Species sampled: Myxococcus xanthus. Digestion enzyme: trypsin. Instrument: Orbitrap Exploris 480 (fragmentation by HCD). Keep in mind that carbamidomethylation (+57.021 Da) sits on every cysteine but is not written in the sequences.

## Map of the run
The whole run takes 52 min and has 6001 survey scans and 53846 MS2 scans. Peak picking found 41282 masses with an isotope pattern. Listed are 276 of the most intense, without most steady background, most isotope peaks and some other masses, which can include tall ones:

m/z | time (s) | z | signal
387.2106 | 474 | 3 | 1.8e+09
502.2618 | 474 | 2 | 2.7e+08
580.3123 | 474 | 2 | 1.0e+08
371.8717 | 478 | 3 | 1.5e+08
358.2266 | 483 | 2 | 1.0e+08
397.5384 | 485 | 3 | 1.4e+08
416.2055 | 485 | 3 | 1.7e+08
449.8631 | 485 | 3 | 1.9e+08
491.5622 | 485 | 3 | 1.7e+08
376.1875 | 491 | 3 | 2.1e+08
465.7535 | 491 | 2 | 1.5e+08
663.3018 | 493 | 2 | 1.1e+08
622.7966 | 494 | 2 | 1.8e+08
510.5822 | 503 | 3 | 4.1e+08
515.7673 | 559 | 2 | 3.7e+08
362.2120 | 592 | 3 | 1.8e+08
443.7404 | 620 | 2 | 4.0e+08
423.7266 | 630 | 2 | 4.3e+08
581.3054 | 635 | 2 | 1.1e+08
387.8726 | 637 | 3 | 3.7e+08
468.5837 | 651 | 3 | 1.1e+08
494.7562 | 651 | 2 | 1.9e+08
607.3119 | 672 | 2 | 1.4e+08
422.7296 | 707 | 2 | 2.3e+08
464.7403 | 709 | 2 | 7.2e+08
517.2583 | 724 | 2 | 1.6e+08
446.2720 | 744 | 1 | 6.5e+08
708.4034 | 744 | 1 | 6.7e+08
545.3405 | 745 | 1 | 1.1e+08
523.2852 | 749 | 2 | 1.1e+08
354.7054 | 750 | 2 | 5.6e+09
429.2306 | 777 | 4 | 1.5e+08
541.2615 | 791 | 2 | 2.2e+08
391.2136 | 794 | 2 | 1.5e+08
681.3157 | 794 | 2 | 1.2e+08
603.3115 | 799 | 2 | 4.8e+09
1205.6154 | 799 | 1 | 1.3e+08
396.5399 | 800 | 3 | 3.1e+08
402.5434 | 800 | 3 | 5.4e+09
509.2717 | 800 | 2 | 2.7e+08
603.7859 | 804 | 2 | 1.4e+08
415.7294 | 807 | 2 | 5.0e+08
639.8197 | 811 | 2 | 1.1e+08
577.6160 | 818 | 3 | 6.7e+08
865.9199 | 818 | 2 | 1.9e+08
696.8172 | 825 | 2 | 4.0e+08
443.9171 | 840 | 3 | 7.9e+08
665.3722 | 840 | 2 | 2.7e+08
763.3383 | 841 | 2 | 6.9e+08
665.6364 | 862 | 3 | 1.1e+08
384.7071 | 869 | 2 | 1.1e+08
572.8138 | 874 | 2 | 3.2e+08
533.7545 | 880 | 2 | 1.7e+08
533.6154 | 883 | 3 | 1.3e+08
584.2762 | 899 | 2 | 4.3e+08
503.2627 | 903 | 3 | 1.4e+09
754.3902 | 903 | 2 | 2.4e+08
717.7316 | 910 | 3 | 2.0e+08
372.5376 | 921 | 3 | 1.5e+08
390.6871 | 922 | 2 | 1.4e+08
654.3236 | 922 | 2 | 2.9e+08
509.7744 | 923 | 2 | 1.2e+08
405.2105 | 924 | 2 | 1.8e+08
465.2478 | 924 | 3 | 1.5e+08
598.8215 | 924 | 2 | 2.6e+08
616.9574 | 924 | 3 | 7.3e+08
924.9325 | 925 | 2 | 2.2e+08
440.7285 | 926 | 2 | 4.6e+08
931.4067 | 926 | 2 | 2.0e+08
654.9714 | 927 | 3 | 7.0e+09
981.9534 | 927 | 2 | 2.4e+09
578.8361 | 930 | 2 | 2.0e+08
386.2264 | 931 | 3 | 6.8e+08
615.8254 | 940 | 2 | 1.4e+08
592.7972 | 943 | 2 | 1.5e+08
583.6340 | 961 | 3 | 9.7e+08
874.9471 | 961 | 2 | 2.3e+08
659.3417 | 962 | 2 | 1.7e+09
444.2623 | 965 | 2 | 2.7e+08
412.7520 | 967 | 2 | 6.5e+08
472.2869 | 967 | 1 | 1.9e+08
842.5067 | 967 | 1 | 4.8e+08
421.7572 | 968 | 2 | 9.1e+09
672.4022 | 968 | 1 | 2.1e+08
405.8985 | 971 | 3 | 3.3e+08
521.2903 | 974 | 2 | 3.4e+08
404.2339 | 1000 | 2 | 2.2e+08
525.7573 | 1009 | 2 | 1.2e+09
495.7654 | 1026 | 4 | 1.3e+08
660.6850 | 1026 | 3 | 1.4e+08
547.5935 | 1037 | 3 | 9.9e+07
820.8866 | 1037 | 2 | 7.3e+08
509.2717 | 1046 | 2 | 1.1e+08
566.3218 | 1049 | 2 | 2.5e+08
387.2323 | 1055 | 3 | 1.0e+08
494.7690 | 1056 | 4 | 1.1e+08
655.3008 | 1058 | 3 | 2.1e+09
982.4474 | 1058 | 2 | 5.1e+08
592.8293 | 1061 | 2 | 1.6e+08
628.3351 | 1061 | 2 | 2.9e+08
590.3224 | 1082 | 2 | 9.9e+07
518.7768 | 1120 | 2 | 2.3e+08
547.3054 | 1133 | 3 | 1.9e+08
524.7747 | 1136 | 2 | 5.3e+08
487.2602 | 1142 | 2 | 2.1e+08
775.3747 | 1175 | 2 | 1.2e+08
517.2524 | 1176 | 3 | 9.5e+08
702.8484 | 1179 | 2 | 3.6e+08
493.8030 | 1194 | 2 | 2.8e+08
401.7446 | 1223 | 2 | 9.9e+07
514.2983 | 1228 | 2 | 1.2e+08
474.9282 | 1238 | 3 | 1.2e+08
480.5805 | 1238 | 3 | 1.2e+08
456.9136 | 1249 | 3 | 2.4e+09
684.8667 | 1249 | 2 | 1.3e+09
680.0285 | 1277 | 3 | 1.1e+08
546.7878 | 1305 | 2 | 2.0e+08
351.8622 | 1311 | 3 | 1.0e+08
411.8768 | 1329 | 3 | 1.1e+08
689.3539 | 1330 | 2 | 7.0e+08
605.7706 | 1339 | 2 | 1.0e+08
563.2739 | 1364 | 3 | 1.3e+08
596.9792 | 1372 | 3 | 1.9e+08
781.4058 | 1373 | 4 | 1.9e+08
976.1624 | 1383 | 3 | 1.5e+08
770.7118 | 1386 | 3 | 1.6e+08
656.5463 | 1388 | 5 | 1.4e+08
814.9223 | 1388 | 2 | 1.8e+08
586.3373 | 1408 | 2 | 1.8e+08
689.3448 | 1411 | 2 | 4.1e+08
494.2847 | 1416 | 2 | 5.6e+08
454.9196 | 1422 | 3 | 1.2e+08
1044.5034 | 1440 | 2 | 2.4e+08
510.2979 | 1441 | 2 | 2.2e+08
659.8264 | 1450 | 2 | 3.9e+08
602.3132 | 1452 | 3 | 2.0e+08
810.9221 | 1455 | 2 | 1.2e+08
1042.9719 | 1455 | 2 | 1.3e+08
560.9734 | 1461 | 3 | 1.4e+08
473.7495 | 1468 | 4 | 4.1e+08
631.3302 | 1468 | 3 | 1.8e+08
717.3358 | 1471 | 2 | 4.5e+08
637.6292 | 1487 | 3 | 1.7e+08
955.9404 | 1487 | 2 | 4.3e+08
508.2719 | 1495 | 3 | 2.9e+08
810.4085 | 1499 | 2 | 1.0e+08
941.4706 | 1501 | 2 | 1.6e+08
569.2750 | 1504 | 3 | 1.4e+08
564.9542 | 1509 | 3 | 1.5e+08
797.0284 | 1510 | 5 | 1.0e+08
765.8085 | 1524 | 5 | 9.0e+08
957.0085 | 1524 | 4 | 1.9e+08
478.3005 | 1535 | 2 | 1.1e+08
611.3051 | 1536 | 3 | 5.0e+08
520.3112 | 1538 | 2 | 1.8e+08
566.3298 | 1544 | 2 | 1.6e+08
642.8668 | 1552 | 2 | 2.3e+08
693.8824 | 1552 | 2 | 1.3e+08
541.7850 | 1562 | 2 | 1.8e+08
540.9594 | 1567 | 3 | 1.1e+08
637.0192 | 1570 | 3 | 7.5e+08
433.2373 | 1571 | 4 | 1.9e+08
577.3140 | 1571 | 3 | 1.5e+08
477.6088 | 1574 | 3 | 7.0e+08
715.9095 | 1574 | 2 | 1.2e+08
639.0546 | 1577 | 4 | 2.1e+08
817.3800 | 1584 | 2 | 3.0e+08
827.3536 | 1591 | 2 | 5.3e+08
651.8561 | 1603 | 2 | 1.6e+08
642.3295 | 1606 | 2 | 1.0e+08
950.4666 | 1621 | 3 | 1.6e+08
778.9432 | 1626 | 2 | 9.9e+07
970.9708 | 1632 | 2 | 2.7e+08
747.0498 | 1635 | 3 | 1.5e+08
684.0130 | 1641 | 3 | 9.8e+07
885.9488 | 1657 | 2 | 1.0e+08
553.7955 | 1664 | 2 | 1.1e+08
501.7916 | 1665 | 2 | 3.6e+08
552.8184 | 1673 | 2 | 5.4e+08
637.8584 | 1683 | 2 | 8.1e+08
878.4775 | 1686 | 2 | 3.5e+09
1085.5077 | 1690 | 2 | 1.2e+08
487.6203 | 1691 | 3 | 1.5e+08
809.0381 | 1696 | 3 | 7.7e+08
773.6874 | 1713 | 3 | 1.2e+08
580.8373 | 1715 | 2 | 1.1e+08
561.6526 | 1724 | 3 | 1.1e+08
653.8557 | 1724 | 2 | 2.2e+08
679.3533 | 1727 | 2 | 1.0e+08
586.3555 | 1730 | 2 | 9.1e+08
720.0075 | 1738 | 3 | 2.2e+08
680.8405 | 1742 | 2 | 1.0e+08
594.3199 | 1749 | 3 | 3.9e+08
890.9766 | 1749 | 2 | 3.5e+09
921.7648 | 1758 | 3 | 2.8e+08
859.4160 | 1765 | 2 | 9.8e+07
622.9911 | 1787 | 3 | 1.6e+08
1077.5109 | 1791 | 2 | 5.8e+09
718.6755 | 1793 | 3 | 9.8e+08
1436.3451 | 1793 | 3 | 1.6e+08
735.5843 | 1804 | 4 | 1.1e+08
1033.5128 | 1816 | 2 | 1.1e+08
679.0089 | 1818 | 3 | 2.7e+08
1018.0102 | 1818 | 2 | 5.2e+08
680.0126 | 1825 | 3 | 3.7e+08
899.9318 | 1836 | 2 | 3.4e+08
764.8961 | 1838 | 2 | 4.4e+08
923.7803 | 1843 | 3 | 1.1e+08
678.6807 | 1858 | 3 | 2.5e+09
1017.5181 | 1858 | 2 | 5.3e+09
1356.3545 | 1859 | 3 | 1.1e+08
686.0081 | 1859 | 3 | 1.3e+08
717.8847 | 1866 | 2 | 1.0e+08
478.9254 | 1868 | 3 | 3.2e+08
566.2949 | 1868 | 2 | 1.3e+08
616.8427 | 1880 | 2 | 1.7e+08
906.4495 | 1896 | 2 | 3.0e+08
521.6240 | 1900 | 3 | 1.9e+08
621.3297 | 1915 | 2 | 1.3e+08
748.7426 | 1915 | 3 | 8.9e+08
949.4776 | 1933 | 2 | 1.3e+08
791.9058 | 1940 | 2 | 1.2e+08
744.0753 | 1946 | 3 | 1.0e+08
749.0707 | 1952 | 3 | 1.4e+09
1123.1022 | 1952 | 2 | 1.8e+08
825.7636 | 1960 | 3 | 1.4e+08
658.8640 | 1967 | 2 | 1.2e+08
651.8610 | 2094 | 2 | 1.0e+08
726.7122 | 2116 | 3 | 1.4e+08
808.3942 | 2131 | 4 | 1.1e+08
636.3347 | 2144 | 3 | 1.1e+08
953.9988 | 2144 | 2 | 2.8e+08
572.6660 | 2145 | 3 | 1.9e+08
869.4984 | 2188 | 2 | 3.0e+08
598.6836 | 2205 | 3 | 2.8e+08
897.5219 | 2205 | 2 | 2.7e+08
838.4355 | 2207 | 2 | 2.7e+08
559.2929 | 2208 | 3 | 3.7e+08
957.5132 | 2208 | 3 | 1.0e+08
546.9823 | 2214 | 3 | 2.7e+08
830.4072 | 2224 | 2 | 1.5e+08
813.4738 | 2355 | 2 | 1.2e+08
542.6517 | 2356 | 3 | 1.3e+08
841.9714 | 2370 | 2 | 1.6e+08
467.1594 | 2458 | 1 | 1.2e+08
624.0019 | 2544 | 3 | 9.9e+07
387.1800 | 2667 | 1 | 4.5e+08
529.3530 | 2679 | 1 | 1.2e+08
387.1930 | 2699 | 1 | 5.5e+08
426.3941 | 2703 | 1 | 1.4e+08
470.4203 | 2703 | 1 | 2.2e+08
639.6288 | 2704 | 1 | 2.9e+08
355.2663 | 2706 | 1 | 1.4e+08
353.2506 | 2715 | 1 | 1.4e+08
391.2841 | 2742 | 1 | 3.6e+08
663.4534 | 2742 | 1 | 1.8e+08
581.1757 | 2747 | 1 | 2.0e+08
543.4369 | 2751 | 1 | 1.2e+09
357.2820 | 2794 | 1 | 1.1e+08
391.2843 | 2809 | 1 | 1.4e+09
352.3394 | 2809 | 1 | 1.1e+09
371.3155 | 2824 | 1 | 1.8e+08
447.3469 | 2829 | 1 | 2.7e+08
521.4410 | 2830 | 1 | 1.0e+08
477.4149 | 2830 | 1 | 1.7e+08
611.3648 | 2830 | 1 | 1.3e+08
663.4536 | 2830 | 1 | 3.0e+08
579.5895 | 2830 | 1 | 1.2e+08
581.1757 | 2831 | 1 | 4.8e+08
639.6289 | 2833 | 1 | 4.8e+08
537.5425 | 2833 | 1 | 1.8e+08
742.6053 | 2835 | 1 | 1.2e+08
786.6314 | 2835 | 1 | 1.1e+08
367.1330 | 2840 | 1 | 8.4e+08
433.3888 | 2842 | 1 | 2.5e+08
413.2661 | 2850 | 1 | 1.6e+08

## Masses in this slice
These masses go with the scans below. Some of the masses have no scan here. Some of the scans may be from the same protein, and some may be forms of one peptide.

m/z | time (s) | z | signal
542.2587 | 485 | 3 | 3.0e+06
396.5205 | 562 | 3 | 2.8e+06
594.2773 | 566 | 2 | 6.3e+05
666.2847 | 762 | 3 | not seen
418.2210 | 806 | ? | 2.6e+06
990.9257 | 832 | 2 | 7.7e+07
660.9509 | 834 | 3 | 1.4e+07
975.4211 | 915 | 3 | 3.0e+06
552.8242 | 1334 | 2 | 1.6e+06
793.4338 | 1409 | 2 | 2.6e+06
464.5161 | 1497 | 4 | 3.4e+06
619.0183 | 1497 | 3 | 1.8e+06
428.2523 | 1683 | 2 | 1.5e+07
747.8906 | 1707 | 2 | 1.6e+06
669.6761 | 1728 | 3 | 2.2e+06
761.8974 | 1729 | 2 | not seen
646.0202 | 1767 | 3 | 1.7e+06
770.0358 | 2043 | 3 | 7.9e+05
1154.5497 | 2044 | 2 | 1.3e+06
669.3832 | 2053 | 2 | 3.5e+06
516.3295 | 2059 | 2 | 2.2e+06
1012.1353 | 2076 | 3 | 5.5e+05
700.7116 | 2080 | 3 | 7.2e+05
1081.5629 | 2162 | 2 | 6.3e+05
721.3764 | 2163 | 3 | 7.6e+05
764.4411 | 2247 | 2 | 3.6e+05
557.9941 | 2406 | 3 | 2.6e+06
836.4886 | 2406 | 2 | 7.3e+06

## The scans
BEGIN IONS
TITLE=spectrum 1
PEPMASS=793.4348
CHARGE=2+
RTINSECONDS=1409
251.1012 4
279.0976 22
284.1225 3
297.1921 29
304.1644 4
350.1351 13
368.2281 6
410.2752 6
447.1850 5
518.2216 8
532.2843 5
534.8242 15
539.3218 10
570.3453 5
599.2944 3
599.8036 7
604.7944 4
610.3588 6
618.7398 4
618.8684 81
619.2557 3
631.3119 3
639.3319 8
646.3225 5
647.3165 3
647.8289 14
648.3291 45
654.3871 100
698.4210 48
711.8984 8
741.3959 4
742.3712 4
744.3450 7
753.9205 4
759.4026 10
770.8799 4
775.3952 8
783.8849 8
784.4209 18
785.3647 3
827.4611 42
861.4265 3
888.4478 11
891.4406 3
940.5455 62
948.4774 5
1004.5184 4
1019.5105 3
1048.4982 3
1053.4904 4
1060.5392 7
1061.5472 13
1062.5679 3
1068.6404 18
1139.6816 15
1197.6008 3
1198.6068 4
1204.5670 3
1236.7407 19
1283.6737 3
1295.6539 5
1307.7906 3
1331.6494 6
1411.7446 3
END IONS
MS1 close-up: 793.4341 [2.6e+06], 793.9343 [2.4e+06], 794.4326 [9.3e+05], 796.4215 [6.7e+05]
Fragment ions: 304.1644: y(2) +ER | 698.4210: y(6) | 827.4611: y(7) +E | 940.5455: y(8) +L | 1068.6404: y(9) +K | 534.8242: y(9)^2 | 1139.6816: y(10) +A | 570.3453: y(10)^2 | 1236.7407: y(11) +P | 618.8684: y(11)^2 | 654.3871: y(12)^2 +A | 711.8984: y(13)^2 +D | 279.0976: b(2) +YD | 350.1351: b(3) +A | 447.1850: b(4) +P | 518.2216: b(5) +A | 646.3225: b(6) +K | 759.4026: b(7) +L | 888.4478: b(8) +E | 1411.7446: b(13) | 610.3588: y(11)-NH3^2 | 741.3959: b(7)-H2O | 742.3712: b(7)-NH3 | 251.1012: a(2) | 784.4209: prec-H2O^2 | 284.1225: int. DAP | 297.1921: int. PAK | 368.2281: int. APAK | 410.2752: int. PAKL | 539.3218: int. PAKLE
Proposed sequence: YDAPAKLEPALLER
Est. probability: 99%
Source protein: D-alanine-D-alanine ligase family protein (MXAN_4097, Q1D4Z8)

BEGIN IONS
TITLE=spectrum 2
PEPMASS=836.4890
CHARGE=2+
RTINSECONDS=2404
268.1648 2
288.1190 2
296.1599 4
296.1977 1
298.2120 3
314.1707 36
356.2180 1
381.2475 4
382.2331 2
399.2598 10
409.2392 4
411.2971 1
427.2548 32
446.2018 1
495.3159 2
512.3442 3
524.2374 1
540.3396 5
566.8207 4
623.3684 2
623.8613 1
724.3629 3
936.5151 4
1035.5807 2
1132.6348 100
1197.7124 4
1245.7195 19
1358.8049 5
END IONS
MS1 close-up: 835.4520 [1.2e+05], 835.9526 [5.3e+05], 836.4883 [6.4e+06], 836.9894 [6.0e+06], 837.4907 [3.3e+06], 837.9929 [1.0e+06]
Fragment ions: 724.3629: y(6) | 936.5151: y(8) +VI | 1035.5807: y(9) +V | 1132.6348: y(10) +P | 566.8207: y(10)^2 | 1245.7195: y(11) +I | 623.3684: y(11)^2 | 1358.8049: y(12) +I | 314.1707: b(3) +EAL | 427.2548: b(4) +I | 540.3396: b(5) +I | 296.1599: b(3)-H2O | 399.2598: a(4) | 512.3442: a(5) | 296.1977: int. PVV | 298.2120: int. ALI | 411.2971: int. ALII
Proposed sequence: EALIIPVVITVYADR
Est. probability: 99%
Source protein: Large ribosomal subunit protein uL11 (rplK, Q1D7U7)

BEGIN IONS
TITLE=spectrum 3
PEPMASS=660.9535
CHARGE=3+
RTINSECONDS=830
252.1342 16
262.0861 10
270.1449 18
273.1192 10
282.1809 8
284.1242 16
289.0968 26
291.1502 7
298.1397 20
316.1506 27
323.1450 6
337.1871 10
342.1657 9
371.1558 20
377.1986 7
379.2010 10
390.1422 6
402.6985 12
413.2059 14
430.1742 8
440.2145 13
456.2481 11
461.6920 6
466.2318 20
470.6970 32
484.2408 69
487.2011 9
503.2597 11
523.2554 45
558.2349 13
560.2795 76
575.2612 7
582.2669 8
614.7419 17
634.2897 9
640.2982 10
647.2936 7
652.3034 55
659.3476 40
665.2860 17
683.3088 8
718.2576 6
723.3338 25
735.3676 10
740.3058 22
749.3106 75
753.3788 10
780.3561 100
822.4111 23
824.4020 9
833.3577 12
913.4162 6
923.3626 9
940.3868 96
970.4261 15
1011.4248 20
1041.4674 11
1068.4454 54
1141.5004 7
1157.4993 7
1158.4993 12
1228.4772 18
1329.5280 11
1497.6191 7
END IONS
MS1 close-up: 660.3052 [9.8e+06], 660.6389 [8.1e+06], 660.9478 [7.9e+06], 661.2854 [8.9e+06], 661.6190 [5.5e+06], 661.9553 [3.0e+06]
Fragment ions: 379.2010: y(3) +MTK | 466.2318: y(4) +S | 523.2554: y(5) +G | 652.3034: y(6) +E | 723.3338: y(7) +A | 780.3561: y(8) +G | 940.3868: y(9) +C | 470.6970: y(9)^2 | 1011.4248: y(10) +A | 1068.4454: y(11) +G | 1228.4772: y(12) +C | 614.7419: y(12)^2 | 1329.5280: y(13) +T | 1497.6191: y(15) +PA | 749.3106: y(15)^2 | 833.3577: y(17)^2 +PA | 316.1506: b(3) +ISD | 413.2059: b(4) +P | 484.2408: b(5) +A | 753.3788: b(8) +PAT | 913.4162: b(9) +C | 970.4261: b(10) +G | 1041.4674: b(11) +A | 634.2897: y(6)-H2O | 923.3626: y(9)-NH3 | 461.6920: y(9)-H2O^2 | 740.3058: y(15)-H2O^2 | 298.1397: b(3)-H2O | 735.3676: b(8)-H2O | 456.2481: a(5) | 252.1342: int. PAT-H2O | 262.0861: int. TC | 270.1449: int. PAT | 284.1242: int. DPA | 289.0968: int. CGA | 337.1871: int. PAPA | 371.1558: int. SDPA | 390.1422: int. ATCG | 430.1742: int. PATC | 487.2011: int. PATCG | 558.2349: int. PATCGA
Proposed sequence: ISDPAPATCGACGAEGSMTK
Est. probability: 99%
Source protein: Regulatory protein, FmdB family (MXAN_3699, Q1D637)

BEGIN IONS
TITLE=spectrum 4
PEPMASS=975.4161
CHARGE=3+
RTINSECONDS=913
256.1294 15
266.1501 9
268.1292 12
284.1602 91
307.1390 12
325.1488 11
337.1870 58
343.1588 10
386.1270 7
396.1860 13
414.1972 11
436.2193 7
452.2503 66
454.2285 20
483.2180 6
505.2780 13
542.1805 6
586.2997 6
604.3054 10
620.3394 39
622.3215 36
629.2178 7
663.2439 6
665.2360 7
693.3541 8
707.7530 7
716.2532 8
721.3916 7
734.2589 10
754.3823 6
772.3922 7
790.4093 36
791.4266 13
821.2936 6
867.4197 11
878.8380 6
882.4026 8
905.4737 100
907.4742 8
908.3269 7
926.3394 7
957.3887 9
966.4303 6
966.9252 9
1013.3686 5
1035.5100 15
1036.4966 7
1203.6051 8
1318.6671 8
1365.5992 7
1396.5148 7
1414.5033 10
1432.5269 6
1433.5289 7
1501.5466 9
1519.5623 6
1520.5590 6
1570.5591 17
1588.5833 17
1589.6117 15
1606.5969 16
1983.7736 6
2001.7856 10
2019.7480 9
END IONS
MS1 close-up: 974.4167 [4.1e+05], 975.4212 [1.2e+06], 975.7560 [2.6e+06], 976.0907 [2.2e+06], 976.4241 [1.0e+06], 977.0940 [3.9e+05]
Fragment ions: 284.1602: y(3) +PAP | 452.2503: y(5) +PA | 620.3394: y(7) +PA | 721.3916: y(8) +T | 905.4737: y(10) +PS | 1318.6671: y(15) | 665.2360: b(8) | 926.3394: b(11) +SSS | 1013.3686: b(12) +S | 1432.5269: b(17) | 1519.5623: b(18) +S | 1606.5969: b(19) +S | 266.1501: y(3)-H2O | 337.1870: y(4)-H2O | 790.4093: y(9)-H2O | 1203.6051: y(14)-H2O | 386.1270: b(5)-H2O | 734.2589: b(9)-H2O | 821.2936: b(10)-H2O | 908.3269: b(11)-H2O | 1414.5033: b(17)-H2O | 1501.5466: b(18)-H2O | 1588.5833: b(19)-H2O | 2001.7856: b(24)-H2O | 256.1294: int. SPA | 343.1588: int. ASSP | 414.1972: int. PASSA | 454.2285: int. PSTPA | 505.2780: int. PAPAPA | 1433.5289: b(17) 13C | 1520.5590: b(18) 13C
Proposed sequence: DGGSSSSSSSSSSSSSASSPASSAPSTPAPAPAP
Est. probability: 90%
Source protein: Regulatory protein, FmdB family (MXAN_3699, Q1D637)

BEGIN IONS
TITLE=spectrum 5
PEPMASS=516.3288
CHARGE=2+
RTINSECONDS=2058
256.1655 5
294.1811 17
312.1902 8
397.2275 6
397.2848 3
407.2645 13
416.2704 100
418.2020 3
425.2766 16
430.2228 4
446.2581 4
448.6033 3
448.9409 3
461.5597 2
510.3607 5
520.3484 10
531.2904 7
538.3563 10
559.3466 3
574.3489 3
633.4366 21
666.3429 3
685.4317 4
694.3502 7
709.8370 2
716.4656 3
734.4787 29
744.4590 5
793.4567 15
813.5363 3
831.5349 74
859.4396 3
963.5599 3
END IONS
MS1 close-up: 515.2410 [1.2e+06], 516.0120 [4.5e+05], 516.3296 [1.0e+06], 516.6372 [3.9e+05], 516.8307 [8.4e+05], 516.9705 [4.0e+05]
Fragment ions: 294.1811: y(2) +FK | 407.2645: y(3) +L | 520.3484: y(4) +L | 633.4366: y(5) +L | 734.4787: y(6) +T | 831.5349: y(7) +P | 416.2704: y(7)^2 | 716.4656: y(6)-H2O | 312.1902: int. IPT | 425.2766: int. IPTL | 538.3563: int. PTLLL | 685.4317: int. PTLLLF
Proposed sequence: SIPTLLLFK
Est. probability: 99%
Source protein: Thioredoxin (trxA, A0A4Y6AKC0)

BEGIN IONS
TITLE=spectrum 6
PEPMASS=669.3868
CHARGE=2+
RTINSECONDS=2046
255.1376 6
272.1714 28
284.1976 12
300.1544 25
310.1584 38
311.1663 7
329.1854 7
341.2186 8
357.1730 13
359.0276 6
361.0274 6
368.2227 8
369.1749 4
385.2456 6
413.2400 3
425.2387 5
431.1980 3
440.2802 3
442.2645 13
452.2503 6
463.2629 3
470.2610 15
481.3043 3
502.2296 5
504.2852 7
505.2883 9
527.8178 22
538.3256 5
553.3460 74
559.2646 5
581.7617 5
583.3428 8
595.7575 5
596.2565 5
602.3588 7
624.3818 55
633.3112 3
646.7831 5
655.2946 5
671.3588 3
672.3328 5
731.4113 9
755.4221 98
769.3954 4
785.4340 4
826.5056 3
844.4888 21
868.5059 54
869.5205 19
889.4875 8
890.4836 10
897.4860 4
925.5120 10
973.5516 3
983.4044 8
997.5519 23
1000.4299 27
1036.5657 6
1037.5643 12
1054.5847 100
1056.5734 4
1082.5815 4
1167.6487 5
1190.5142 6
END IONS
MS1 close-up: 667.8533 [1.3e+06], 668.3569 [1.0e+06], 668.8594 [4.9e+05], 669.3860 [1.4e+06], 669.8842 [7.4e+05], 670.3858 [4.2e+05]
Fragment ions: 272.1714: y(2) +PR | 553.3460: y(5) +PAI | 624.3818: y(6) +A | 755.4221: y(7) +M | 868.5059: y(8) +I | 997.5519: y(9) +E | 1167.6487: y(11) +IG | 284.1976: b(3) +GLI | 341.2186: b(4) +G | 470.2610: b(5) +E | 583.3428: b(6) +I | 1036.5657: y(10)-H2O | 452.2503: b(5)-H2O | 442.2645: a(5) | 300.1544: int. IGE | 413.2400: int. LIGE | 431.1980: int. GEIM
Proposed sequence: GLIGEIMAPAIPR
Est. probability: 99%
Source protein: D-alanine-D-alanine ligase family protein (MXAN_4097, Q1D4Z8)

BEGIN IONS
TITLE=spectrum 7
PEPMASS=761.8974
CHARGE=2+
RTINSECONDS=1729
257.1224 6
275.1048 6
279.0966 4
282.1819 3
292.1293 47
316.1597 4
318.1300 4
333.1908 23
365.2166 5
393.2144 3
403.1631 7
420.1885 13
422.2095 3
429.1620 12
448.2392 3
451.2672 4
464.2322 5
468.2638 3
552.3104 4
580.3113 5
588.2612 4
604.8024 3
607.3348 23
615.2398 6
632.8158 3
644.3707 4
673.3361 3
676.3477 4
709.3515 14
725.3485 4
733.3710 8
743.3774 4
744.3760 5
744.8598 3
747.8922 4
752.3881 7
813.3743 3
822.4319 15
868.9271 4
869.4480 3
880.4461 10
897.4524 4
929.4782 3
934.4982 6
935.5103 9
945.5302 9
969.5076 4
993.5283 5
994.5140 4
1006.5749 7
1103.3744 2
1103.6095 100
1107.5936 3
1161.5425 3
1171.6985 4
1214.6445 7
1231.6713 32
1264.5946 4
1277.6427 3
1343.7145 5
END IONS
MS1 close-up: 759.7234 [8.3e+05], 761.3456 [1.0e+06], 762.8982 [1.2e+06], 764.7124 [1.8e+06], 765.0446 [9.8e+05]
Fragment ions: 451.2672: y(3) +YIR | 580.3113: y(4) +E | 709.3515: y(5) +E | 822.4319: y(6) +I | 468.2638: y(7)^2 +L | 1103.6095: y(9) +PA | 552.3104: y(9)^2 | 1231.6713: y(10) +Q | 292.1293: b(2) +YQ | 420.1885: b(3) +Q | 1214.6445: y(10)-NH3 | 607.3348: y(10)-H2O^2 | 275.1048: b(2)-NH3 | 403.1631: b(3)-NH3 | 257.1224: int. QQ | 282.1819: int. PAL
Proposed sequence: YQQPALIEEYIR
Est. probability: 99%
Source protein: D-alanine-D-alanine ligase family protein (MXAN_4097, Q1D4Z8)

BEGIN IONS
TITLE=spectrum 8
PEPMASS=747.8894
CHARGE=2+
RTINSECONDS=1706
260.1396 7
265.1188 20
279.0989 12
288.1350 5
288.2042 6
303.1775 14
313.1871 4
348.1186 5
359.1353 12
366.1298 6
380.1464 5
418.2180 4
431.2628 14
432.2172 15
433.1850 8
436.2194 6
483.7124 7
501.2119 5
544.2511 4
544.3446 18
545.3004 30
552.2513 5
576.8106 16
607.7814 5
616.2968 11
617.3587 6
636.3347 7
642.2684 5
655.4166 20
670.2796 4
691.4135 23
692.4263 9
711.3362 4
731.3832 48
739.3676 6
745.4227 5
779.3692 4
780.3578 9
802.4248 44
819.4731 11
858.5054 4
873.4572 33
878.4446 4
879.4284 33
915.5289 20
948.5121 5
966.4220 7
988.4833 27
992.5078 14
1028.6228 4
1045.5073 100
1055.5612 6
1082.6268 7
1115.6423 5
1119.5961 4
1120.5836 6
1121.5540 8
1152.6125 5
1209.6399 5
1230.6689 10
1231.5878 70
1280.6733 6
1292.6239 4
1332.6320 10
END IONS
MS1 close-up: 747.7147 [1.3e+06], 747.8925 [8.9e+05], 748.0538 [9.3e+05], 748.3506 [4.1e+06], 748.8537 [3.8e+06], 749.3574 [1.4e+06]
Fragment ions: 288.2042: y(2) +LR | 617.3587: y(5) +TLD | 745.4227: y(6) +Q | 858.5054: y(7) +L | 915.5289: y(8) +G | 1028.6228: y(9) +L | 1115.6423: y(10) +S | 1230.6689: y(11) +D | 265.1188: b(2) +TY | 380.1464: b(3) +D
Proposed sequence: TYDSLGLQTLDLR
Est. probability: 90%
Source protein: Linear amide C-N hydrolase (HNV28_35030, A0A7Y4IQA1)
Likely co-fragmented peptide: YTWGDAAWLEQR, charge 2, m/z 748.35; its peaks: 303.1775: y(2) | 731.3832: y(5) | 802.4248: y(6) | 873.4572: y(7) | 988.4833: y(8) | 1045.5073: y(9) | 1231.5878: y(10) | 1332.6320: y(11)

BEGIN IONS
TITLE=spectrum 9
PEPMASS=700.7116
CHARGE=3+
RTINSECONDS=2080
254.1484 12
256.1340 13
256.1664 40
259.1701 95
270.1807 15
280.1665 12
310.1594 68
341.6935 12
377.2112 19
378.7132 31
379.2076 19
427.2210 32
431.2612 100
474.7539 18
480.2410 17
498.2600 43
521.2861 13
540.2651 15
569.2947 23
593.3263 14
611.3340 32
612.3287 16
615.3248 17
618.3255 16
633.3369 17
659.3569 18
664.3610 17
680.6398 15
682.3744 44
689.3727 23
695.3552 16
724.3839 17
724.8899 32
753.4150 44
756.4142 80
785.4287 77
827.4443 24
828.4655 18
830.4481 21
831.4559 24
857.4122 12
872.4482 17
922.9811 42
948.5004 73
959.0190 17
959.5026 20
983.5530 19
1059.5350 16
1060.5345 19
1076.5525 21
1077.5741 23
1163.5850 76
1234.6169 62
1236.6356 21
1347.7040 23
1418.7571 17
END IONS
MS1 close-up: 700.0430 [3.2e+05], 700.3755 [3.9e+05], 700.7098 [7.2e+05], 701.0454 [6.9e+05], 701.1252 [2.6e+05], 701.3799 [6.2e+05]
Fragment ions: 431.2612: y(4) | 785.4287: y(5) +K(bio) | 948.5004: y(6) +Y | 474.7539: y(6)^2 | 1076.5525: y(7) +Q | 1163.5850: y(8) +S | 1234.6169: y(9) +A | 1347.7040: y(10) +L | 1418.7571: y(11) +A | 922.9811: y(15)^2 | 256.1664: b(3) +AIA | 682.3744: b(7) | 753.4150: b(8) +A | 1059.5350: y(7)-NH3 | 664.3610: b(7)-H2O | 427.2210: int. PSIE | 1060.5345: y(7)-NH3 13C
Proposed sequence: AIAPSIEALASQYK(bio)GQVK
Est. probability: 90%
Source protein: Thioredoxin (trxA, A0A4Y6AKC0)

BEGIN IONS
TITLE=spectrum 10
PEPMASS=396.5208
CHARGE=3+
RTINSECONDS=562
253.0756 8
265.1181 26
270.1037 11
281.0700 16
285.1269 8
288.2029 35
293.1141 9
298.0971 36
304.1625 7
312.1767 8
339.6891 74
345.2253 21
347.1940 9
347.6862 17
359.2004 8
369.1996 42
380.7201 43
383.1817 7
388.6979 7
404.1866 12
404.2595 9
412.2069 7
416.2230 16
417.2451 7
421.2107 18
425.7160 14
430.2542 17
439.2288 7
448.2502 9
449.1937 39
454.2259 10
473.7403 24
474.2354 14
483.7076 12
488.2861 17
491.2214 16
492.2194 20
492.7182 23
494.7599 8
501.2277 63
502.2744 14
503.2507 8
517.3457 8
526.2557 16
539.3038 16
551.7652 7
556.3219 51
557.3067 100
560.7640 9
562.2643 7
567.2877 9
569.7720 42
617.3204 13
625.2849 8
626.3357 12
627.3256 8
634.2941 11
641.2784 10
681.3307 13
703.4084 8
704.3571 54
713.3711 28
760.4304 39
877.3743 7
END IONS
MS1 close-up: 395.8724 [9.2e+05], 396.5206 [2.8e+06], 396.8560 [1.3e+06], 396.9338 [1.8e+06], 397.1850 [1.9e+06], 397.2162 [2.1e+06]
Fragment ions: 288.2029: y(2) +LR | 417.2451: y(3) +E | 488.2861: y(4) +A | 617.3204: y(5) +E | 704.3571: y(6) +S | 421.2107: y(7)^2 +H | 501.2277: y(8)^2 +C | 412.2069: y(7)-H2O^2 | 492.2194: y(8)-H2O^2 | 492.7182: y(8)-NH3^2
Proposed sequence: SVCHSEAELR
Est. probability: 99%
Source protein: D-alanine-D-alanine ligase family protein (MXAN_4097, Q1D4Z8)
Likely co-fragmented peptide: GPYESGSGHSSGLGHR, charge 4, m/z 396.93; its peaks: 312.1767: y(2) | 369.1996: y(3) | 539.3038: y(5) | 626.3357: y(6) | 713.3711: y(7)

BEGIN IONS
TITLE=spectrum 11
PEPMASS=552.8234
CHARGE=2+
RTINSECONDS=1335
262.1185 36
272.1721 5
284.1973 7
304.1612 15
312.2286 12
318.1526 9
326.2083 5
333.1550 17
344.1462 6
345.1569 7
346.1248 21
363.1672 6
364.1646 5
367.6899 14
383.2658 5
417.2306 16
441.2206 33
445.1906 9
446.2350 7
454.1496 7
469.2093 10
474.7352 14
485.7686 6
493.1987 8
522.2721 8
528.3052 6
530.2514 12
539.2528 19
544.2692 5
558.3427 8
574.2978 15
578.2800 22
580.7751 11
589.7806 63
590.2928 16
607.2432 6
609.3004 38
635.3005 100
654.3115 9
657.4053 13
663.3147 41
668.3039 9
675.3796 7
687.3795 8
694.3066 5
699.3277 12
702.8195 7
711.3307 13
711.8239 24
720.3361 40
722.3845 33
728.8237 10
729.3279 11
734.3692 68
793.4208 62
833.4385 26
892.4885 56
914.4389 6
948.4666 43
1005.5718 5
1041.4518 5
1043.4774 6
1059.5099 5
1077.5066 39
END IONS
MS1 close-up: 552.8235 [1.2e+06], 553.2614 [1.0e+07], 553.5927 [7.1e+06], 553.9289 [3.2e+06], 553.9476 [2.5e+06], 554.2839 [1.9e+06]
Fragment ions: 272.1721: y(2) +PR | 522.2721: y(4) +SY | 609.3004: y(5) +S | 722.3845: y(6) +L | 793.4208: y(7) +A | 892.4885: y(8) +V | 1005.5718: y(9) +L | 312.2286: b(3) +VLV | 383.2658: b(4) +A
Proposed sequence: VLVALSSYPR
Est. probability: 99%
Source protein: KdpD' (kdpD', Q93MV3)
Likely co-fragmented peptide: AFNFTEDVVGHHER, charge 3, m/z 553.26; its peaks: 304.1612: y(2) | 333.1550: b(3) | 441.2206: y(3) | 578.2800: y(4) | 635.3005: y(5) | 734.3692: y(6) | 833.4385: y(7) | 948.4666: y(8) | 1077.5066: y(9)

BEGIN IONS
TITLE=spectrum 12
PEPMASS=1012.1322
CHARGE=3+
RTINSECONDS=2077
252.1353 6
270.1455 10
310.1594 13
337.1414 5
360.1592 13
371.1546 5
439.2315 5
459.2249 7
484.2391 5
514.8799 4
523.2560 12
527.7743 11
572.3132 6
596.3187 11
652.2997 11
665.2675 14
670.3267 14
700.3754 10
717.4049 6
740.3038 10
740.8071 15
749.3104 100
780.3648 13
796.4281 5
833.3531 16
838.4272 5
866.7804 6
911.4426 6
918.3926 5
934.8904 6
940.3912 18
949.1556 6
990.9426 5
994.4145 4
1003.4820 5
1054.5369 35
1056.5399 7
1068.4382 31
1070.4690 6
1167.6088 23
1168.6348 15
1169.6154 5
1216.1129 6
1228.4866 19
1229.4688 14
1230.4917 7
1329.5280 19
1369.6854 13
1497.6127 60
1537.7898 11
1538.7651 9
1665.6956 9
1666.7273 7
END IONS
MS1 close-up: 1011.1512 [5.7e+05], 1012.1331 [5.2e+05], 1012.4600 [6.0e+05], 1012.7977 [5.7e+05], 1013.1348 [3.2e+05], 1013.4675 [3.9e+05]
Relative to scan 3, this peptide measures about 1053.54 Da heavier. The peaks in common include that scan's y(8), y(9), y(11), y(12), y(13), y(15), y(15)^2 and y(17)^2. Moved by the same mass: that scan's b(3) to 1369.6854 (b(10) here), b(5) to 1537.7898 (b(12) here).
Fragment ions: 523.2560: y(5) | 652.2997: y(6) +E | 780.3648: y(8) +GA | 940.3912: y(9) +C | 1068.4382: y(11) +GA | 1228.4866: y(12) +C | 1329.5280: y(13) +T | 665.2675: y(13)^2 | 1497.6127: y(15) +PA | 749.3104: y(15)^2 | 1665.6956: y(17) +PA | 833.3531: y(17)^2 | 990.9426: y(20)^2 +ISD | 360.1592: b(3) +MID | 459.2249: b(4) +V | 572.3132: b(5) +L | 700.3754: b(6) +Q | 1054.5369: b(7) +K(bio) | 527.7743: b(7)^2 | 1167.6088: b(8) +I | 1369.6854: b(10) +SD | 1537.7898: b(12) +PA | 994.4145: y(10)-NH3 | 740.3038: y(15)-H2O^2 | 740.8071: y(15)-NH3^2 | 1003.4820: b(17)-H2O^2 | 252.1353: int. PAT-H2O | 270.1455: int. PAT | 371.1546: int. SDPA | 670.3267: int. K(bio)ISD
Proposed sequence: MIDVLQK(bio)ISDPAPATCGACGAEGSMTK
Est. probability: 90%
Source protein: Regulatory protein, FmdB family (MXAN_3699, Q1D637)

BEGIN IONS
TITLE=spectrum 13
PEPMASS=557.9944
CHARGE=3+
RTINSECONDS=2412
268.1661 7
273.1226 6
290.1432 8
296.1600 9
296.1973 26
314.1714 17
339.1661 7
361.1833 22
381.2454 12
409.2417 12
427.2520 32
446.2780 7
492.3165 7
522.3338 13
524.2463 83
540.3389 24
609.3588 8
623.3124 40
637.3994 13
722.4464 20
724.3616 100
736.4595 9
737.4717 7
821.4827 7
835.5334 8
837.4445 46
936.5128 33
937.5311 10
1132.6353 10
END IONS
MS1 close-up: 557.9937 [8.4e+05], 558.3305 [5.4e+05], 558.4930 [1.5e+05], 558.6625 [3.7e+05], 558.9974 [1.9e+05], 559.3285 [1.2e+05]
Same neutral mass as scan 2, in a different charge state and at about the same time. Recurring here: that scan's b(3), b(4), b(5), y(6), y(8) and y(10).
Fragment ions: 290.1432: y(2) +DR | 361.1833: y(3) +A | 524.2463: y(4) +Y | 623.3124: y(5) +V | 724.3616: y(6) +T | 837.4445: y(7) +I | 936.5128: y(8) +V | 1132.6353: y(10) +PV | 314.1714: b(3) +EAL | 427.2520: b(4) +I | 540.3389: b(5) +I | 736.4595: b(7) +PV | 835.5334: b(8) +V | 273.1226: y(2)-NH3 | 296.1600: b(3)-H2O | 409.2417: b(4)-H2O | 522.3338: b(5)-H2O | 296.1973: int. PVV
Proposed sequence: EALIIPVVITVYADR
Est. probability: 99%
Source protein: Large ribosomal subunit protein uL11 (rplK, Q1D7U7)

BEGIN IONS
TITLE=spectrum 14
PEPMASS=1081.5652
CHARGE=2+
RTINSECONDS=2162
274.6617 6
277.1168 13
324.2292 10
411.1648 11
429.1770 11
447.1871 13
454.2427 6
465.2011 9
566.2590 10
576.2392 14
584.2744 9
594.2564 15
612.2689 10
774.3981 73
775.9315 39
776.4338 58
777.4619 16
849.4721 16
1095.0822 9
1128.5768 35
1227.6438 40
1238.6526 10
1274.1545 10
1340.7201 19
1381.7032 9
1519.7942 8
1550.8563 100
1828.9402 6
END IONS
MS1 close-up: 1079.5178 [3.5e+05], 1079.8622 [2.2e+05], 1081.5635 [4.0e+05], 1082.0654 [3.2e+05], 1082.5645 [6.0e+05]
Fragment ions: 774.3981: y(8) | 1128.5768: y(9) +K(bio) | 1227.6438: y(10) +V | 1340.7201: y(11) +I | 1550.8563: y(13) +PL | 775.9315: y(13)^2 | 849.4721: y(14)^2 +F | 277.1168: b(2) +EF | 465.2011: b(4) +TS | 612.2689: b(5) +F | 447.1871: b(4)-H2O | 594.2564: b(5)-H2O | 584.2744: a(5) | 324.2292: int. PLI | 776.4338: y(13)^2 13C
Proposed sequence: EFTSFPLIVK(bio)PVAEGSSK
Est. probability: 40%
Source protein: D-alanine-D-alanine ligase family protein (MXAN_4097, Q1D4Z8), if the peptide is right

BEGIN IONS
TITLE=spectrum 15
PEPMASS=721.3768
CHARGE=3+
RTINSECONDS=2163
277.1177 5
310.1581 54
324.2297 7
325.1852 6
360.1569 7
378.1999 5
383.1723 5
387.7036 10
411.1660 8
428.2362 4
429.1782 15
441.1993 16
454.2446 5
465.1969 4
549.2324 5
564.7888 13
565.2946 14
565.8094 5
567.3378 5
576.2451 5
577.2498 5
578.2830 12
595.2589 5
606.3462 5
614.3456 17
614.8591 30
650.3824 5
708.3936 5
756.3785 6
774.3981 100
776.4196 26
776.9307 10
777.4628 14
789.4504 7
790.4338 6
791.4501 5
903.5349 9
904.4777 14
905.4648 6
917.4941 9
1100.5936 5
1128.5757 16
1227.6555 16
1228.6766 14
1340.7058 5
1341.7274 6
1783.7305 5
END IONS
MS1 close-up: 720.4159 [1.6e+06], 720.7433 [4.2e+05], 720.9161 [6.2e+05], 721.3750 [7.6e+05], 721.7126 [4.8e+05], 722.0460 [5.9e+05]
Fragment ions: 378.1999: y(4) | 578.2830: y(6) +AE | 774.3981: y(8) +PV | 387.7036: y(8)^2 | 1128.5757: y(9) +K(bio) | 564.7888: y(9)^2 | 1227.6555: y(10) +V | 1340.7058: y(11) +I | 277.1177: b(2) +EF | 465.1969: b(4) +TS | 756.3785: y(8)-H2O | 360.1569: b(3)-H2O | 324.2297: int. PLI | 565.2946: y(9)^2 13C
Proposed sequence: EFTSFPLIVK(bio)PVAEGSSK
Est. probability: 40%
Source protein: D-alanine-D-alanine ligase family protein (MXAN_4097, Q1D4Z8), if the peptide is right

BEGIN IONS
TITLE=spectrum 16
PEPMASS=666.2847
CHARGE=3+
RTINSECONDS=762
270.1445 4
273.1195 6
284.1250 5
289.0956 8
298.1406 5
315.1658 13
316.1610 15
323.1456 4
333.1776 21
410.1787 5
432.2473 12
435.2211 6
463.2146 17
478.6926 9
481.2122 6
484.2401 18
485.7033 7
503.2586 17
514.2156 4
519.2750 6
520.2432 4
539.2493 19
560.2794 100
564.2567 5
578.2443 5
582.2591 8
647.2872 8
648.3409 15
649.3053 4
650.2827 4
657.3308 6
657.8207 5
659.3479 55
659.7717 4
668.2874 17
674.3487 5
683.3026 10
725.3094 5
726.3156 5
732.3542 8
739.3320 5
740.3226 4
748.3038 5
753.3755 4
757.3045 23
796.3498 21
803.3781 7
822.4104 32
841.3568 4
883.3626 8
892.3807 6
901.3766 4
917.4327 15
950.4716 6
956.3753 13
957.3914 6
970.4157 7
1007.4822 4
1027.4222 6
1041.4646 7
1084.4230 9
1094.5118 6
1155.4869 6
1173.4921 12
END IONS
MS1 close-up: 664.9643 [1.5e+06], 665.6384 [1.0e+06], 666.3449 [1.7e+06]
Against scan 3, this peptide measures about 15.99 Da heavier. The peaks in common include that scan's b(5), b(8), b(10) and b(11). Moved by the same mass: scan 3's y(5) to 539.2493, y(6) to 668.2874, y(7) to 739.3320, y(8) to 796.3498, y(9) to 956.3753.
Fragment ions: 539.2493: y(5) | 668.2874: y(6) +E | 739.3320: y(7) +A | 796.3498: y(8) +G | 956.3753: y(9) +C | 478.6926: y(9)^2 | 1027.4222: y(10) +A | 514.2156: y(10)^2 | 1084.4230: y(11) +G | 757.3045: y(15)^2 | 841.3568: y(17)^2 +PA | 484.2401: b(5) | 753.3755: b(8) +PAT | 970.4157: b(10) +CG | 1041.4646: b(11) +A | 650.2827: y(6)-H2O | 732.3542: y(8)-CH4SO | 892.3807: y(9)-CH4SO | 725.3094: y(15)-CH4SO^2 | 748.3038: y(15)-H2O^2 | 298.1406: b(3)-H2O | 270.1445: int. PAT | 284.1250: int. DPA | 289.0956: int. CGA
Proposed sequence: ISDPAPATCGACGAEGSM(ox)TK
Est. probability: 99%
Source protein: Regulatory protein, FmdB family (MXAN_3699, Q1D637)

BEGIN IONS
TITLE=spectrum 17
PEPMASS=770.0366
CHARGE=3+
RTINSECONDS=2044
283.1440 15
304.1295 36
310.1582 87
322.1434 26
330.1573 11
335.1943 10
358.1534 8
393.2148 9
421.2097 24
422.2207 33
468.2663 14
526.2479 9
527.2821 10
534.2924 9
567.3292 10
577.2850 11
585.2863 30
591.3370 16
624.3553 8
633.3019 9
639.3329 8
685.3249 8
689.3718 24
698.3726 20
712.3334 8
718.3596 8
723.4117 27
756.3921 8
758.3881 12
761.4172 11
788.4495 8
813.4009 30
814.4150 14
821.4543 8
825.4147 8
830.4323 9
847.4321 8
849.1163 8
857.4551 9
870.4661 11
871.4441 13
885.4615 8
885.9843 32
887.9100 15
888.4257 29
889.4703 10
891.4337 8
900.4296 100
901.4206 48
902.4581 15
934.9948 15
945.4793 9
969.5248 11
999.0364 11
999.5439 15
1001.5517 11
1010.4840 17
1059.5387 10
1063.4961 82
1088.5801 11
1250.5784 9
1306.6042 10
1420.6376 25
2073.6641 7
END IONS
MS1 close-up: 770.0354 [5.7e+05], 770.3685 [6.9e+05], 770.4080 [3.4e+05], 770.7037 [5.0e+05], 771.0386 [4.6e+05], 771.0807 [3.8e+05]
Fragment ions: 335.1943: y(3) +STK | 422.2207: y(4) +S | 585.2863: y(5) +Y | 698.3726: y(6) +L | 813.4009: y(7) +D | 900.4296: y(8) +S | 1063.4961: y(9) +Y | 1306.6042: y(11) +GW | 1420.6376: y(13) +GG | 887.9100: y(14)^2 +K(bio) | 322.1434: b(3) +SSF | 421.2097: b(4) +V | 534.2924: b(5) +L | 945.4793: b(7) +K(bio)G | 1059.5387: b(9) +GG | 304.1295: b(3)-H2O | 870.4661: b(6)-H2O | 871.4441: b(6)-NH3 | 393.2148: a(4) | 358.1534: int. GGGW | 468.2663: int. LK(bio) | 526.2479: int. K(bio)GGG | 567.3292: int. VLK(bio) | 624.3553: int. VLK(bio)G
Proposed sequence: SSFVLK(bio)GGGWYSDLYSSTK
Est. probability: 90%
Source protein: Regulatory protein, FmdB family (MXAN_3699, Q1D637)

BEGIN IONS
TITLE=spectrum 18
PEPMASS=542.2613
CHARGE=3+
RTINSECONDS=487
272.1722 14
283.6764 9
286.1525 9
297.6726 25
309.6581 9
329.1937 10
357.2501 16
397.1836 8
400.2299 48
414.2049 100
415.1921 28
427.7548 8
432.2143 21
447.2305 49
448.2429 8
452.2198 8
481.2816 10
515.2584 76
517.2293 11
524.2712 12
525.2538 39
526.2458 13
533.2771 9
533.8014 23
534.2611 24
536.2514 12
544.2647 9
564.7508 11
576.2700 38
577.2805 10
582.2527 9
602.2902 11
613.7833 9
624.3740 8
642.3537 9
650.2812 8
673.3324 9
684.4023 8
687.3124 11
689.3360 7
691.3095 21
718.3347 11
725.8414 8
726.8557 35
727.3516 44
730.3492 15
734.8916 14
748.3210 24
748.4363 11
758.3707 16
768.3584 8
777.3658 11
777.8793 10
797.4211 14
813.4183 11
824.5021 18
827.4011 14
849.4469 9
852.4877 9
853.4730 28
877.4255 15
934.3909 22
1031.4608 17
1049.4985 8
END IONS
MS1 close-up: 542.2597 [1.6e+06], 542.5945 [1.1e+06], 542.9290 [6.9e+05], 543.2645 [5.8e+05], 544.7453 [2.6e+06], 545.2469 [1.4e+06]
Fragment ions: 447.2305: y(4) | 576.2700: y(5) +E | 691.3095: y(6) +D | 748.3210: y(7) +G | 934.3909: y(9) +GE | 564.7508: y(11)^2 +PP | 726.8557: y(14)^2 +ARP | 777.3658: y(15)^2 +T | 400.2299: b(4) | 297.6726: b(6)^2 +PP | 1049.4985: b(11) | 525.2538: b(11)^2 | 725.8414: b(15)^2 | 286.1525: y(2)-NH3 | 718.3347: y(14)-NH3^2 | 768.3584: y(15)-H2O^2 | 536.2514: prec-H2O^3 | 329.1937: int. TAR | 727.3516: y(14)^2 13C
Proposed sequence: ATARPPPGEGDEGSQR
Est. probability: 99%
Source protein: KdpD' (kdpD', Q93MV3)

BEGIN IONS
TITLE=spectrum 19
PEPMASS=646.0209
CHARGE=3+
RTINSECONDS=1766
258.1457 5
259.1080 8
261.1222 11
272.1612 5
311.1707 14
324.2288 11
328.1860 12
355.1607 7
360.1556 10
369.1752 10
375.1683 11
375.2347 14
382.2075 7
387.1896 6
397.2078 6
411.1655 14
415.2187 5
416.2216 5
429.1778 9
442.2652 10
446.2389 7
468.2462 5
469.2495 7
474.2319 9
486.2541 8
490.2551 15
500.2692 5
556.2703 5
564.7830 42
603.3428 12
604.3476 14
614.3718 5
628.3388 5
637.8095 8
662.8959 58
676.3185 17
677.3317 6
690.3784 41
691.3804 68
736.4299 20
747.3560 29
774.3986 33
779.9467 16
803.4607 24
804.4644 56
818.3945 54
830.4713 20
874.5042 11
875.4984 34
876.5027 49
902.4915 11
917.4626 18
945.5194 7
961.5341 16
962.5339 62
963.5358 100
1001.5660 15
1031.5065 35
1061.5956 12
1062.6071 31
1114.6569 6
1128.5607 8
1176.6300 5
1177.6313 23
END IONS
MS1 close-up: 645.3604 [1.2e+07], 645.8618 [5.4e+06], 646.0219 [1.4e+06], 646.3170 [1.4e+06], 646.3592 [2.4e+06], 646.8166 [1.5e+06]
Fragment ions: 774.3986: y(8) | 902.4915: y(9) +K | 1001.5660: y(10) +V | 1114.6569: y(11) +I | 614.3718: y(12)^2 +L | 662.8959: y(13)^2 +P | 736.4299: y(14)^2 +F | 779.9467: y(15)^2 +S | 830.4713: y(16)^2 +T | 259.1080: b(2)-H2O | 360.1556: b(3)-H2O
Proposed sequence: EFTSFPLIVKPVAEGSSK
Est. probability: 99%
Source protein: D-alanine-D-alanine ligase family protein (MXAN_4097, Q1D4Z8)
Likely co-fragmented peptide: LDVSALSLDSLR, charge 2, m/z 644.86; its peaks: 328.1860: b(3) | 375.2347: y(3) | 415.2187: b(4) | 486.2541: b(5) | 603.3428: y(5) | 690.3784: y(6) | 803.4607: y(7) | 874.5042: y(8) | 961.5341: y(9)

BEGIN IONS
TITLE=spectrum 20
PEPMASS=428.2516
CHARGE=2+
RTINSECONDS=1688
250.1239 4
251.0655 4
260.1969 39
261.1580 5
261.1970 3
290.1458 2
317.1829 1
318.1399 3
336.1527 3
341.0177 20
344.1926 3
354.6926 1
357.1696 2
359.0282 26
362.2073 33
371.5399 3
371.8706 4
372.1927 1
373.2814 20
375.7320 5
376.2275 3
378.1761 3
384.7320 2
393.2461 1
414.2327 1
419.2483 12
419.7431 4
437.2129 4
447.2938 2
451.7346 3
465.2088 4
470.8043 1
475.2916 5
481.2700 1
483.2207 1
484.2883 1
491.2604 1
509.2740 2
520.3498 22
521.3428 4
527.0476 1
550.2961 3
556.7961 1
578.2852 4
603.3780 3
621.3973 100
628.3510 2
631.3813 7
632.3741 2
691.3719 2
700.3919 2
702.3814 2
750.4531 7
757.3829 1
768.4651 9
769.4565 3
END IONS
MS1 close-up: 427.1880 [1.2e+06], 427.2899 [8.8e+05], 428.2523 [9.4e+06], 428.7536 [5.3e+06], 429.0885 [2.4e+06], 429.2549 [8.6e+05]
Fragment ions: 260.1969: y(2) +LK | 373.2814: y(3) +I | 520.3498: y(4) +F | 621.3973: y(5) +T | 768.4651: y(6) +F | 384.7320: y(6)^2 | 336.1527: b(3) +SFT | 483.2207: b(4) +F | 750.4531: y(6)-H2O | 375.7320: y(6)-H2O^2 | 376.2275: y(6)-NH3^2 | 465.2088: b(4)-H2O | 419.2483: prec-H2O^2 | 419.7431: prec-NH3^2 | 261.1580: int. FI | 362.2073: int. TFI | 475.2916: int. TFIL | 509.2740: int. FTFI
Proposed sequence: SFTFILK
Est. probability: 99%
Source protein: Large ribosomal subunit protein uL11 (rplK, Q1D7U7)

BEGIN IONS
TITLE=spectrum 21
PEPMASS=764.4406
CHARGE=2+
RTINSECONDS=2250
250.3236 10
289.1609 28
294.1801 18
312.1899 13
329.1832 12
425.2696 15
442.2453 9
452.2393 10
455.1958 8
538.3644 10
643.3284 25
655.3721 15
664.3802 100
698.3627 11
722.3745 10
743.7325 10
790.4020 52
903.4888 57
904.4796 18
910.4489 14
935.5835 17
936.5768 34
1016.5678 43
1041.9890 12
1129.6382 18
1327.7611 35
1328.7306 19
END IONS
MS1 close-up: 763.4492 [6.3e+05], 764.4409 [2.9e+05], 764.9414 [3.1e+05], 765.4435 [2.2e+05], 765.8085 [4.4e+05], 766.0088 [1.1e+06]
Against scan 5, this peptide measures about 496.22 Da heavier. Shifted by that mass: that scan's y(2) to 790.4020 (y(5) here), y(3) to 903.4888 (y(6) here), y(4) to 1016.5678 (y(7) here), y(5) to 1129.6382 (y(8) here), y(7) to 1327.7611 (y(10) here).
Fragment ions: 289.1609: y(3) +GGR | 643.3284: y(4) +K(bio) | 790.4020: y(5) +F | 903.4888: y(6) +L | 452.2393: y(6)^2 | 1016.5678: y(7) +L | 1129.6382: y(8) +L | 1327.7611: y(10) +PT | 664.3802: y(10)^2 | 655.3721: y(10)-H2O^2 | 294.1801: int. IPT-H2O | 312.1899: int. IPT
Proposed sequence: SIPTLLLFK(bio)GGR
Est. probability: 90%
Source protein: Thioredoxin (trxA, A0A4Y6AKC0)

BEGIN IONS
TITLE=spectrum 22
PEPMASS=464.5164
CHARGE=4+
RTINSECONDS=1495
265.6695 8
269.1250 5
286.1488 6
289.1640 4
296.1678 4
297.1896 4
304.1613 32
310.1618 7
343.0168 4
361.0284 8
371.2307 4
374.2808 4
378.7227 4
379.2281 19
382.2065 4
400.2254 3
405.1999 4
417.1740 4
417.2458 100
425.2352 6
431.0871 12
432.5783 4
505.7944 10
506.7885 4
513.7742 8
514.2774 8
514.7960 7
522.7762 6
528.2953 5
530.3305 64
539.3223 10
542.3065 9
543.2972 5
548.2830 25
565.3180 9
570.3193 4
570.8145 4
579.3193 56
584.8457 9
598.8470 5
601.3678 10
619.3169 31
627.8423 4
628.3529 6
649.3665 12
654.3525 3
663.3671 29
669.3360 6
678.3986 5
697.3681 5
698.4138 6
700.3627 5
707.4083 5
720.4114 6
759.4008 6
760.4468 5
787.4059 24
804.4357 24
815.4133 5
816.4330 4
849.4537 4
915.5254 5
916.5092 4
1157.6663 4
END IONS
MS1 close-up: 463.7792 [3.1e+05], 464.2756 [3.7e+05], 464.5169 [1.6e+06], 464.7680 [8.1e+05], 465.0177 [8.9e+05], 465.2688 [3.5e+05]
Against scan 1, the neutral mass is about 269.18 Da heavier. The peaks in common include that scan's y(2) and y(6). Shifted by that mass: scan 1's b(2) to 548.2830 (b(4) here), b(3) to 619.3169 (b(5) here), b(5) to 787.4059 (b(7) here).
Fragment ions: 304.1613: y(2) +ER | 417.2458: y(3) +L | 530.3305: y(4) +L | 265.6695: y(4)^2 | 601.3678: y(5) +A | 698.4138: y(6) +P | 548.2830: b(4) | 619.3169: b(5) +A | 310.1618: b(5)^2 | 787.4059: b(7) +PA | 514.7960: b(9)^2 +KL | 579.3193: b(10)^2 +E | 627.8423: b(11)^2 +P | 663.3671: b(12)^2 +A | 286.1488: y(2)-H2O | 400.2254: y(3)-NH3 | 505.7944: b(9)-H2O^2 | 570.3193: b(10)-H2O^2 | 570.8145: b(10)-NH3^2 | 654.3525: b(12)-H2O^2 | 297.1896: int. PAK | 371.2307: int. KLE | 539.3223: int. PAKLE
Proposed sequence: IRYDAPAKLEPALLER
Est. probability: 99%
Source protein: D-alanine-D-alanine ligase family protein (MXAN_4097, Q1D4Z8)

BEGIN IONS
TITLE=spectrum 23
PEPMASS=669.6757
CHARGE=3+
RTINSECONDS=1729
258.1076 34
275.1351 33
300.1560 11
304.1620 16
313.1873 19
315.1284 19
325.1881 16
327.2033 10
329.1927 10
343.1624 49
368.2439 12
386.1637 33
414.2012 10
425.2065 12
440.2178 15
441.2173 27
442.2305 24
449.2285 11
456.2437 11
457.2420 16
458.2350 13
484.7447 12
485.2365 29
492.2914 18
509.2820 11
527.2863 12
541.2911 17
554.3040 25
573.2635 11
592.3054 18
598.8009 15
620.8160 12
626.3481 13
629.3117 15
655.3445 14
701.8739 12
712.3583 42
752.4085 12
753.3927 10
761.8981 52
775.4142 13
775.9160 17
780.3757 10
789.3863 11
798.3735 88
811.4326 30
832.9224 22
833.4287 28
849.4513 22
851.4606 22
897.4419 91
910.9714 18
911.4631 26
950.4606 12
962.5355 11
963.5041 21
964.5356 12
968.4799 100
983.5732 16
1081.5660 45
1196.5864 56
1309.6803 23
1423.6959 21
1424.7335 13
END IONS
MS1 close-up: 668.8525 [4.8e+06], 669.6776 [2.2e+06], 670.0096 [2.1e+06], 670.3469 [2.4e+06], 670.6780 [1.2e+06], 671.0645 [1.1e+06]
Fragment ions: 304.1620: y(2) +ER | 441.2173: y(3) +H | 554.3040: y(4) +L | 798.3735: y(6) +ED | 897.4419: y(7) +V | 449.2285: y(7)^2 | 968.4799: y(8) +A | 484.7447: y(8)^2 | 1081.5660: y(9) +L | 541.2911: y(9)^2 | 1196.5864: y(10) +D | 598.8009: y(10)^2 | 1309.6803: y(11) +L | 655.3445: y(11)^2 | 712.3583: y(12)^2 +N | 761.8981: y(13)^2 +V | 258.1076: b(3) +AAD | 386.1637: b(4) +Q | 485.2365: b(5) +V | 811.4326: b(8) +VNL | 780.3757: y(6)-H2O | 440.2178: y(7)-H2O^2 | 950.4606: y(8)-H2O | 753.3927: y(13)-NH3^2 | 457.2420: a(5) | 300.1560: int. DLA | 313.1873: int. VVN | 315.1284: int. ADQ | 327.2033: int. QVV | 343.1624: int. DQV | 414.2012: int. ADQV | 442.2305: int. DQVV | 456.2437: int. NLDL
Proposed sequence: AADQVVNLDLAVEDLHER
Est. probability: 99%
Source protein: KdpD' (kdpD', Q93MV3)

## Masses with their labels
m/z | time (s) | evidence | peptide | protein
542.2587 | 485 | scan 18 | ATARPPPGEGDEGSQR | kdpD'
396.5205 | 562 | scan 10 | SVCHSEAELR | D-alanine-D-alanine ligase family protein (Q1D4Z8)
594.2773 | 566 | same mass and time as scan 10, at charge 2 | SVCHSEAELR | D-alanine-D-alanine ligase family protein (Q1D4Z8)
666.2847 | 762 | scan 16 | ISDPAPATCGACGAEGSM(ox)TK | Regulatory protein, FmdB family (Q1D637)
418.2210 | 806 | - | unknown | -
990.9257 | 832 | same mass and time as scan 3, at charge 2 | ISDPAPATCGACGAEGSMTK | Regulatory protein, FmdB family (Q1D637)
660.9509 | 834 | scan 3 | ISDPAPATCGACGAEGSMTK | Regulatory protein, FmdB family (Q1D637)
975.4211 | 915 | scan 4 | DGGSSSSSSSSSSSSSASSPASSAPSTPAPAPAP | Regulatory protein, FmdB family (Q1D637)
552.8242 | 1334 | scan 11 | VLVALSSYPR | kdpD'
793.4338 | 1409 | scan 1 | YDAPAKLEPALLER | D-alanine-D-alanine ligase family protein (Q1D4Z8)
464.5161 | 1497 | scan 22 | IRYDAPAKLEPALLER | D-alanine-D-alanine ligase family protein (Q1D4Z8)
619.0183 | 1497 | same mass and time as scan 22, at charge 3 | IRYDAPAKLEPALLER | D-alanine-D-alanine ligase family protein (Q1D4Z8)
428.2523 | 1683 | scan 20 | SFTFILK | rplK
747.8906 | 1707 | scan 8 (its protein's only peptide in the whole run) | TYDSLGLQTLDLR | Linear amide C-N hydrolase (A0A7Y4IQA1) (rests on one peptide)
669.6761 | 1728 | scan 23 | AADQVVNLDLAVEDLHER | kdpD'
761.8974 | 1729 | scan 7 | YQQPALIEEYIR | D-alanine-D-alanine ligase family protein (Q1D4Z8)
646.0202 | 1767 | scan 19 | EFTSFPLIVKPVAEGSSK | D-alanine-D-alanine ligase family protein (Q1D4Z8)
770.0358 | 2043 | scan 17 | SSFVLK(bio)GGGWYSDLYSSTK | Regulatory protein, FmdB family (Q1D637)
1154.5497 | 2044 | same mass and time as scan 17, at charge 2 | SSFVLK(bio)GGGWYSDLYSSTK | Regulatory protein, FmdB family (Q1D637)
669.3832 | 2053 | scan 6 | GLIGEIMAPAIPR | D-alanine-D-alanine ligase family protein (Q1D4Z8)
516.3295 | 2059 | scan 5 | SIPTLLLFK | trxA
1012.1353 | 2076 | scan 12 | MIDVLQK(bio)ISDPAPATCGACGAEGSMTK | Regulatory protein, FmdB family (Q1D637)
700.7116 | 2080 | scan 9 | AIAPSIEALASQYK(bio)GQVK | trxA
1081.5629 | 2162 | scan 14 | EFTSFPLIVK(bio)PVAEGSSK (only a guess) | D-alanine-D-alanine ligase family protein (Q1D4Z8), if the peptide is right
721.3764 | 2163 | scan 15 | EFTSFPLIVK(bio)PVAEGSSK (only a guess) | D-alanine-D-alanine ligase family protein (Q1D4Z8), if the peptide is right
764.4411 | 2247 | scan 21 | SIPTLLLFK(bio)GGR | trxA
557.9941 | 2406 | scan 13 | EALIIPVVITVYADR | rplK
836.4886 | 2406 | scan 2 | EALIIPVVITVYADR | rplK

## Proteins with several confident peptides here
- Scans 1, 6, 7, 10, 19 and 22: 6 peptides of D-alanine-D-alanine ligase family protein (MXAN_4097, Q1D4Z8). These scans cover residues 485-502, 508-517, 527-538, 584-599 and 660-672 of its 729 residues. Scans 14 and 15 may belong here too.
- Scans 2, 13 and 20: 2 peptides of Large ribosomal subunit protein uL11 (rplK, Q1D7U7). These scans cover residues 51-72 of its 148 residues.
- Scans 3, 4, 12, 16 and 17: 4 peptides of Regulatory protein, FmdB family (MXAN_3699, Q1D637). These scans cover residues 14-40, 45-63 and 65-98 of its 105 residues.
- Scans 5, 9 and 21: 3 peptides of Thioredoxin (trxA, A0A4Y6AKC0). These scans cover residues 39-56 and 76-87 of its 110 residues.
- Scans 11, 18 and 23: 3 peptides of KdpD' (kdpD', Q93MV3). These scans cover residues 172-189, 232-247 and 254-263 of its 389 residues.